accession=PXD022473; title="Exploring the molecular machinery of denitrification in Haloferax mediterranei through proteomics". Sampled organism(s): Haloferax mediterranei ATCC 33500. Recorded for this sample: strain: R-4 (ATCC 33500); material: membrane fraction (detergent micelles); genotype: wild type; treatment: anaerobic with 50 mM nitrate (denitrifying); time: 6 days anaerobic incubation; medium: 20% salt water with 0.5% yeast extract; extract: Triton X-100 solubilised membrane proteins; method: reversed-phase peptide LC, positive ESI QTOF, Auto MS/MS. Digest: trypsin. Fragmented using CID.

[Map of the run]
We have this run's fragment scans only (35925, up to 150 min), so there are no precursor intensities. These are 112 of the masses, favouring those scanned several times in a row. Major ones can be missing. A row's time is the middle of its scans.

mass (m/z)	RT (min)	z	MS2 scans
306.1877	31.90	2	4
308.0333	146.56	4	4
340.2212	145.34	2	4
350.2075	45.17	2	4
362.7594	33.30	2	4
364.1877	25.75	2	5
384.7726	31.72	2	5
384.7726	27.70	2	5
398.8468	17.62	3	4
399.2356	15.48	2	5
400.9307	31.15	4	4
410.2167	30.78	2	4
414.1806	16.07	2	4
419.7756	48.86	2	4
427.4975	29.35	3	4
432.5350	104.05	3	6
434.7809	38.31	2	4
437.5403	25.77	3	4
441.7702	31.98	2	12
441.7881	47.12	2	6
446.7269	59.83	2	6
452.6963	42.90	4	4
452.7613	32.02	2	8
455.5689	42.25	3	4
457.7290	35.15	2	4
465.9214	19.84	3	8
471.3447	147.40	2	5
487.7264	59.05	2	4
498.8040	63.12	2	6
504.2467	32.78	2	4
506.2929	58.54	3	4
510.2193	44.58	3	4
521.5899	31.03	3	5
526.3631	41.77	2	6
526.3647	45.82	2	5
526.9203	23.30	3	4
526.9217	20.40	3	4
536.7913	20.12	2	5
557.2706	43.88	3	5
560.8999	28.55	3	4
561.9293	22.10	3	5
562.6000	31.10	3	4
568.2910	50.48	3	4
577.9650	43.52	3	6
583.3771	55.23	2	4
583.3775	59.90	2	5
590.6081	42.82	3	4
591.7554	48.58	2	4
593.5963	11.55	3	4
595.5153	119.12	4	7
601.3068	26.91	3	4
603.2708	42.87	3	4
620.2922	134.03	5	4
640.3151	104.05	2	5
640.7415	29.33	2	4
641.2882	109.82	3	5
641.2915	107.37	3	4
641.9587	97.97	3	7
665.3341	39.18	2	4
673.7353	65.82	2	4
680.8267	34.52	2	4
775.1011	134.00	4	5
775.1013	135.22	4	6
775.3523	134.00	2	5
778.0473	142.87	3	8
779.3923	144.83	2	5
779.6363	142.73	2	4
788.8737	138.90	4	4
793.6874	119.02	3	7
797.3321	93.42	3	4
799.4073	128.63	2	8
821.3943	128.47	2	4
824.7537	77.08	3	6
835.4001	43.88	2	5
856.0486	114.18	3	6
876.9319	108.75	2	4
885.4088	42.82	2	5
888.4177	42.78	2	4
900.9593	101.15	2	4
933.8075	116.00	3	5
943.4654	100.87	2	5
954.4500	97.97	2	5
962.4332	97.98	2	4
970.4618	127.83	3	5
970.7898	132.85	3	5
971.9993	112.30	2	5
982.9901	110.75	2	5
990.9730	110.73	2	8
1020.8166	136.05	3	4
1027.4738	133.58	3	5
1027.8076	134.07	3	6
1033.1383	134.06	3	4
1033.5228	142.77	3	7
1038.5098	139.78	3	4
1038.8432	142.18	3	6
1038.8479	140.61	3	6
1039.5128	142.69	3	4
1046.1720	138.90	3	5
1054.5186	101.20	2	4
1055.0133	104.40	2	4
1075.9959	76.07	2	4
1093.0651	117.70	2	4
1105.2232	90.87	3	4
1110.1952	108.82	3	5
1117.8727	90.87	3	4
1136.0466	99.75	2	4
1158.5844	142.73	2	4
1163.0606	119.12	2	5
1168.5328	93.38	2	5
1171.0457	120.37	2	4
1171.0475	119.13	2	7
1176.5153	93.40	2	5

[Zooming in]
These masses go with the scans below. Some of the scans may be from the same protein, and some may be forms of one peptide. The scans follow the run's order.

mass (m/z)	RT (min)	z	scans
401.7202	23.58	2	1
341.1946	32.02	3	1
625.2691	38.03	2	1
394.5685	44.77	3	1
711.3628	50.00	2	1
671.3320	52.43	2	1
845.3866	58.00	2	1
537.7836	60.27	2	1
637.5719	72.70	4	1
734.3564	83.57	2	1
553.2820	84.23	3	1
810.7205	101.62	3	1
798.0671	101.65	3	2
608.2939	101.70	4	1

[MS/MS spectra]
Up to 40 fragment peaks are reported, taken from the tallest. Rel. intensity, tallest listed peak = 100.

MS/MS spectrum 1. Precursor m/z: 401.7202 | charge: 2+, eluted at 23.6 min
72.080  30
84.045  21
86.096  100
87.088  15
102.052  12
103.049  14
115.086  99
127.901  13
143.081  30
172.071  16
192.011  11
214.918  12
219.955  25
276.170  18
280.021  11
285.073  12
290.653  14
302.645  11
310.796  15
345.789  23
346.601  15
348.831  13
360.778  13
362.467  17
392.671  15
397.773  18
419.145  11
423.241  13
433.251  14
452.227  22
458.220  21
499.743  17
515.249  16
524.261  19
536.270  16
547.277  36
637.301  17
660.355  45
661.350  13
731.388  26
Peak annotations: 547.277 = y5, 660.355 = y6, 731.388 = y7, 143.081 = b2, 115.086 = a2, 72.080 = immonium V, 86.096 = immonium L/I
Leading candidate: AALDDAVK
Certainty: highly likely, 90%
Other contenders: none in contention

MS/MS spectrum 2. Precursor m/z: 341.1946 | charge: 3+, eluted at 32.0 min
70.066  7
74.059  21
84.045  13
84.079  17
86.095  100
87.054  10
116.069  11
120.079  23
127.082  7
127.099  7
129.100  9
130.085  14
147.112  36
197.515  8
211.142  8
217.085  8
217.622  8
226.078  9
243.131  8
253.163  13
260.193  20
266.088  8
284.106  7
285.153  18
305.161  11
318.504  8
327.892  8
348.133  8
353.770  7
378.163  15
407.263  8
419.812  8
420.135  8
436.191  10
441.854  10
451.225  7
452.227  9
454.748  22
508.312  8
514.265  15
Peak annotations: 147.112 = y1, 74.059 = y1^2+, 260.193 = y2, 407.263 = y3, 508.312 = y4, 454.748 = y7^2+, 514.265 = b4, 130.085 = y1-NH3, 253.163 = b2-NH3, 378.163 = int. ETF, 84.045 = immonium E-H2O, 84.079 = immonium K-NH3, 86.095 = immonium L/I, 120.079 = immonium F
Leading candidate: IRDETFIK
Certainty: almost certain, 99%
Other contenders: none in contention

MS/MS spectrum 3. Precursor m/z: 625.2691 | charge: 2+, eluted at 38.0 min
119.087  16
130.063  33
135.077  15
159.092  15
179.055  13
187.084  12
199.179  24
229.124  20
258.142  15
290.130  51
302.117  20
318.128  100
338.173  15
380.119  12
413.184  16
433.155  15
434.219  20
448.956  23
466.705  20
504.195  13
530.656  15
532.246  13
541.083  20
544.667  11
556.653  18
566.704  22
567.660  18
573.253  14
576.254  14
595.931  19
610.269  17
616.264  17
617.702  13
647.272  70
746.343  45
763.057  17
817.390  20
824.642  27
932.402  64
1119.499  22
Peak annotations: 532.246 = y5, 647.272 = y6, 746.343 = y7, 817.390 = y8, 932.402 = y9, 466.705 = y9^2+, 318.128 = b2, 433.155 = b3, 504.195 = b4, 290.130 = a2, 616.264 = precursor-H2O^2+, 159.092 = immonium W
Leading candidate: MWDAVDDQGGR
Certainty: almost certain, 99%
Other contenders: none in contention

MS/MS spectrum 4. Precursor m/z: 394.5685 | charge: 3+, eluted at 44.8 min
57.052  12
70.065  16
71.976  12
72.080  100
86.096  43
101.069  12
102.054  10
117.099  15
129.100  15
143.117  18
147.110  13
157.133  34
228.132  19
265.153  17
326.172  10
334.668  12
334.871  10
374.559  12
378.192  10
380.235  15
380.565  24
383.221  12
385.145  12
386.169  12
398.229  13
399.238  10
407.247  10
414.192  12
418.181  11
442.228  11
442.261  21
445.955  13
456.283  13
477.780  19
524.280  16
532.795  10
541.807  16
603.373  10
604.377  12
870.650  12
Peak annotations: no ion series assigned
Leading candidate: no confident match

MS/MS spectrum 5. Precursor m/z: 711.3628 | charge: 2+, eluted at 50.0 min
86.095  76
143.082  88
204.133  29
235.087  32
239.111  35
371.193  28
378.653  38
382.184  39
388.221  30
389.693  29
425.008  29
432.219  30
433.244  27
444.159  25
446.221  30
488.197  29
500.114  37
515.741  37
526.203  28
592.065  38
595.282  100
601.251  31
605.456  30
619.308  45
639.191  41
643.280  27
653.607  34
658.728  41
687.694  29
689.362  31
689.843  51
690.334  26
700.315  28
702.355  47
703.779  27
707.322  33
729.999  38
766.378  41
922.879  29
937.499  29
Peak annotations: 432.219 = y4, 595.282 = y5, 766.378 = y6, 143.082 = b2, 371.193 = b4, 702.355 = precursor-H2O^2+, 86.095 = immonium L/I
Leading candidate: AALDDAVK[Carbamyl]YAGER
Certainty: about even, 40%
Other contenders: none in contention

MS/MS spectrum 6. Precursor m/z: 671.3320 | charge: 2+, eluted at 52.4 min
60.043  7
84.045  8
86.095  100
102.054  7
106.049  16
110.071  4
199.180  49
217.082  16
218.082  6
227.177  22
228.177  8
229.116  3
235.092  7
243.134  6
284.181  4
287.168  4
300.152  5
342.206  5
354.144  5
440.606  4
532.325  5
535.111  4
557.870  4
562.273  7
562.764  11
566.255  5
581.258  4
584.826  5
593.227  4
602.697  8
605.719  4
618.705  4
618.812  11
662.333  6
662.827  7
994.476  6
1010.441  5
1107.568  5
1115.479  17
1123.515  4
Peak annotations: 106.049 = y1, 235.092 = y2, 1115.479 = y10, 227.177 = b2, 342.206 = b3, 994.476 = b9, 1107.568 = b10, 618.812 = b11^2+, 217.082 = y2-H2O, 199.180 = a2, 662.333 = precursor-H2O^2+, 662.827 = precursor-NH3^2+, 229.116 = int. LD, 243.134 = int. EL, 84.045 = immonium E-H2O, 86.095 = immonium L/I, 102.054 = immonium E, 110.071 = immonium H
Leading candidate: LLDESIHGELES
Certainty: more likely than not, 70%
Other contenders: none in contention

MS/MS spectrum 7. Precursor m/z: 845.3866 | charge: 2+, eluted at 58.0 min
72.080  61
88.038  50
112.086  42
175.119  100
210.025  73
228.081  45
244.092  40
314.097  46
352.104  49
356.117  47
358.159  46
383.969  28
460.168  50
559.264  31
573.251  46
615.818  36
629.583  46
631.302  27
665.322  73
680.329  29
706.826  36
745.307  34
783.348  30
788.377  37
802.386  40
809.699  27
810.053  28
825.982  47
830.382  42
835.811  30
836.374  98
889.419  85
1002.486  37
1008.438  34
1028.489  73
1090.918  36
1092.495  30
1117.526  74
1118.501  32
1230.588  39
Peak annotations: 175.119 = y1, 665.322 = y5, 802.386 = y6, 889.419 = y7, 1002.486 = y8, 1117.526 = y9, 559.264 = y9^2+, 1230.588 = y10, 615.818 = y10^2+, 680.329 = y11^2+, 460.168 = b4, 573.251 = b5, 314.097 = b3-NH3, 783.348 = b7-H2O, 1008.438 = b9-NH3, 88.038 = a1, 836.374 = precursor-H2O^2+, 244.092 = int. NE, 358.159 = int. ELD, 72.080 = immonium V, 112.086 = immonium R-NH3
Leading candidate: DTNELDLSHDEFVR
Certainty: almost certain, 99%
Other contenders: none in contention

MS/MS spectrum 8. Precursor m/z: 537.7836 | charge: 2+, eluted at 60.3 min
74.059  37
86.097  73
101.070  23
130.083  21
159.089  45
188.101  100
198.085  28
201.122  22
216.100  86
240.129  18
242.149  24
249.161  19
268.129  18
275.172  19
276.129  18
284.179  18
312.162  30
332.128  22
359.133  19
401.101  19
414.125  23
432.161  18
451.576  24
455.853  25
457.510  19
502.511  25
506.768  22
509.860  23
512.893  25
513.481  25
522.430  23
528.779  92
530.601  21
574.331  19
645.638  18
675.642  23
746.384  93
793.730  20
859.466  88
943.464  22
Peak annotations: 275.172 = y2, 574.331 = y4, 746.384 = y6, 859.466 = y7, 216.100 = b2, 198.085 = b2-H2O, 188.101 = a2, 528.779 = precursor-H2O^2+, 242.149 = int. LQ, 359.133 = int. GDW, 74.059 = immonium T, 86.097 = immonium L/I, 101.070 = immonium Q, 159.089 = immonium W
Leading candidate: NTIGDWLQK
Certainty: almost certain, 98%
Other contenders: none in contention

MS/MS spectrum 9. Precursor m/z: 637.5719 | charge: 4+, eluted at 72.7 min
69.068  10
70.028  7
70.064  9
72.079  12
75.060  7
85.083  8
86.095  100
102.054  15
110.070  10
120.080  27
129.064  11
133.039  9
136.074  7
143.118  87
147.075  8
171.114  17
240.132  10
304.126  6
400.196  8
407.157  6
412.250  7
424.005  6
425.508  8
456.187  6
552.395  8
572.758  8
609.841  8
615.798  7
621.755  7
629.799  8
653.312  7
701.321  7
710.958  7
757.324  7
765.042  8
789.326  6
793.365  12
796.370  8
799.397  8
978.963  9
Peak annotations: no ion series assigned
Leading candidate: unassigned

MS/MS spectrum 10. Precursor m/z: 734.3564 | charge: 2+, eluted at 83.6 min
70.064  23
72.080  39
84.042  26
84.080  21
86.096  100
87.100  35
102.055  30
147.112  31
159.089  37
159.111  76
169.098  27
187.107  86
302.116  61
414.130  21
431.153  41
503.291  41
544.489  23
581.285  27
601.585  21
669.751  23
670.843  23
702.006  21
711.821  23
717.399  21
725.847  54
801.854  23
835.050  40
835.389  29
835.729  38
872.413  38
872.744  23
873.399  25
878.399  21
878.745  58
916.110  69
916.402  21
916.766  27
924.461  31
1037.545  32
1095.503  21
Peak annotations: 147.112 = y1, 581.285 = y5, 924.461 = y8, 1037.545 = y9, 302.116 = b2, 431.153 = b3, 725.847 = precursor-NH3^2+, 72.080 = immonium V, 84.080 = immonium K-NH3, 86.096 = immonium L/I, 102.055 = immonium E, 159.089 = immonium W
Leading candidate: WDELTELVDGYK
Certainty: highly likely, 90%
Other contenders: none in contention

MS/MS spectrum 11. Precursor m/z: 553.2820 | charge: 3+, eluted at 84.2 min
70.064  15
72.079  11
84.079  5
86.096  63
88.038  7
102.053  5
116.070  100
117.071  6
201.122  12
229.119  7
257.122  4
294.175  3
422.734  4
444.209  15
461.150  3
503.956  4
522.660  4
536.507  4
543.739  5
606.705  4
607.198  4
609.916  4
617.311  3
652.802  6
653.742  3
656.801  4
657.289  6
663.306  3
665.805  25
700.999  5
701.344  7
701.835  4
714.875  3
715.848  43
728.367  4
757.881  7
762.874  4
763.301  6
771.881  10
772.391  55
Peak annotations: no ion series assigned
Leading candidate: no peptide assigned

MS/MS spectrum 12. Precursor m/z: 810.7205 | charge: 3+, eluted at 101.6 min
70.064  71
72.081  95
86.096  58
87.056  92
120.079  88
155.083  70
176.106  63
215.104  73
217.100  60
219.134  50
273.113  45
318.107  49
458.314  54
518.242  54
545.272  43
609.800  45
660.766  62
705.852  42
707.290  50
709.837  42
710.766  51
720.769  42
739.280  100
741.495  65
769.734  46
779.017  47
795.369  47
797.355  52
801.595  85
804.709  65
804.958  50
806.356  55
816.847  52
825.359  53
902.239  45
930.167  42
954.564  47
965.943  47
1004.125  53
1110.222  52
Peak annotations: 458.314 = y4, 741.495 = y7, 739.280 = b12^2+, 804.709 = precursor-H2O^3+, 70.064 = immonium P, 72.081 = immonium V, 86.096 = immonium L/I, 120.079 = immonium F
Leading candidate: FTGFEHFIESEDPDLAVGLIR + a calcium ion in place of two protons (+37.947 Da) (site open)
Certainty: less likely, 30%
Other contenders: none in contention

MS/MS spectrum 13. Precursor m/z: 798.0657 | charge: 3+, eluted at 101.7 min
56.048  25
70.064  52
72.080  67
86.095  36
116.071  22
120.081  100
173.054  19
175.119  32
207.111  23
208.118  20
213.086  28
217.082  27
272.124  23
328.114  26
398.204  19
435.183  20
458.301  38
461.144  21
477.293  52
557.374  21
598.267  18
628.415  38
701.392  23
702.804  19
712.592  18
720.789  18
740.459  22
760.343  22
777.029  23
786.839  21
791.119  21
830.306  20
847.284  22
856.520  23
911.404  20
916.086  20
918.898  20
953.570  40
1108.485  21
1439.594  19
Peak annotations: 175.119 = y1, 458.301 = y4, 557.374 = y5, 628.415 = y6, 856.520 = y8, 953.570 = y9, 477.293 = y9^2+, 1108.485 = b9, 598.267 = b10^2+, 1439.594 = b12, 213.086 = int. DP, 217.082 = int. ES, 328.114 = int. DPD, 435.183 = int. TGFE, 70.064 = immonium P, 72.080 = immonium V, 86.095 = immonium L/I, 120.081 = immonium F
Leading candidate: FTGFEHFIESEDPDLAVGLIR
Certainty: highly likely, 90%
Other contenders: none in contention

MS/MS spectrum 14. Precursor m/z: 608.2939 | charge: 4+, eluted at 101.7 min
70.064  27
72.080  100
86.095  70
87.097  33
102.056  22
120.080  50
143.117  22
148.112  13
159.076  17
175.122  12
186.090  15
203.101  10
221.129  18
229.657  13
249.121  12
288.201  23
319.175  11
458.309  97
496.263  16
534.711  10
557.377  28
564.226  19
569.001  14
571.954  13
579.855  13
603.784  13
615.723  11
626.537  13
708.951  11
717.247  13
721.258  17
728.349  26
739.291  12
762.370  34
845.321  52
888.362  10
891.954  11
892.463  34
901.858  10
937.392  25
Peak annotations: 175.122 = y1, 288.201 = y2, 458.309 = y4, 229.657 = y4^2+, 557.377 = y5, 249.121 = b2, 739.291 = b12^2+, 845.321 = b14^2+, 901.858 = b15^2+, 937.392 = b16^2+, 221.129 = a2, 603.784 = precursor-H2O^4+, 159.076 = int. TG, 70.064 = immonium P, 72.080 = immonium V, 86.095 = immonium L/I, 102.056 = immonium E, 120.080 = immonium F
Leading candidate: FTGFEHFIESEDPDLAVGLIR with a potassium ion in place of a proton (+37.956 Da); the site is not settled
Certainty: about even, 40%
Other contenders: none in contention

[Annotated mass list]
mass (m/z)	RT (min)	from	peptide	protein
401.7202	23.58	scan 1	AALDDAVK	acd
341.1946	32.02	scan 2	IRDETFIK	acd
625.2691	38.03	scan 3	MWDAVDDQGGR	Nucleotide pyrophosphatase (I3R4Y6)
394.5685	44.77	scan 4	unknown	-
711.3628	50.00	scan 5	AALDDAVK[Carbamyl]YAGER (only a guess)	acd, if the peptide is right
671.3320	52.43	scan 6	LLDESIHGELES (uncertain)	Nucleotide pyrophosphatase (I3R4Y6), if the peptide is right
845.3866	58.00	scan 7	DTNELDLSHDEFVR	Nucleotide pyrophosphatase (I3R4Y6)
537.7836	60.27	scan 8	NTIGDWLQK	acd
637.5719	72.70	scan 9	unknown	-
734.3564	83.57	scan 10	WDELTELVDGYK	Nucleotide pyrophosphatase (I3R4Y6)
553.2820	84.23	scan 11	unknown	-
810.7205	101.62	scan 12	FTGFEHFIESEDPDLAVGLIR plus a calcium ion in place of two protons (+37.947 Da), site not determined (only a guess)	Nucleotide pyrophosphatase (I3R4Y6), if the peptide is right
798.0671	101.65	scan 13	FTGFEHFIESEDPDLAVGLIR	Nucleotide pyrophosphatase (I3R4Y6)
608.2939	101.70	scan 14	FTGFEHFIESEDPDLAVGLIR with a potassium ion in place of a proton (+37.956 Da) (unlocalised) (only a guess)	Nucleotide pyrophosphatase (I3R4Y6), if the peptide is right

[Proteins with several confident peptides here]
- Scans 1, 2 and 8: 3 peptides of Acyl-CoA dehydrogenase (acd, I3R3Q8). These scans cover residues 257-264, 308-315 and 372-380 of its 380 residues. Scan 5 may belong here too.
- Scans 3, 7, 10 and 13: 4 peptides of Nucleotide pyrophosphatase (HFX_1590, I3R4Y6). These scans cover residues 73-86, 89-99, 136-147 and 171-191 of its 515 residues. Scans 6, 12 and 14 may belong here too.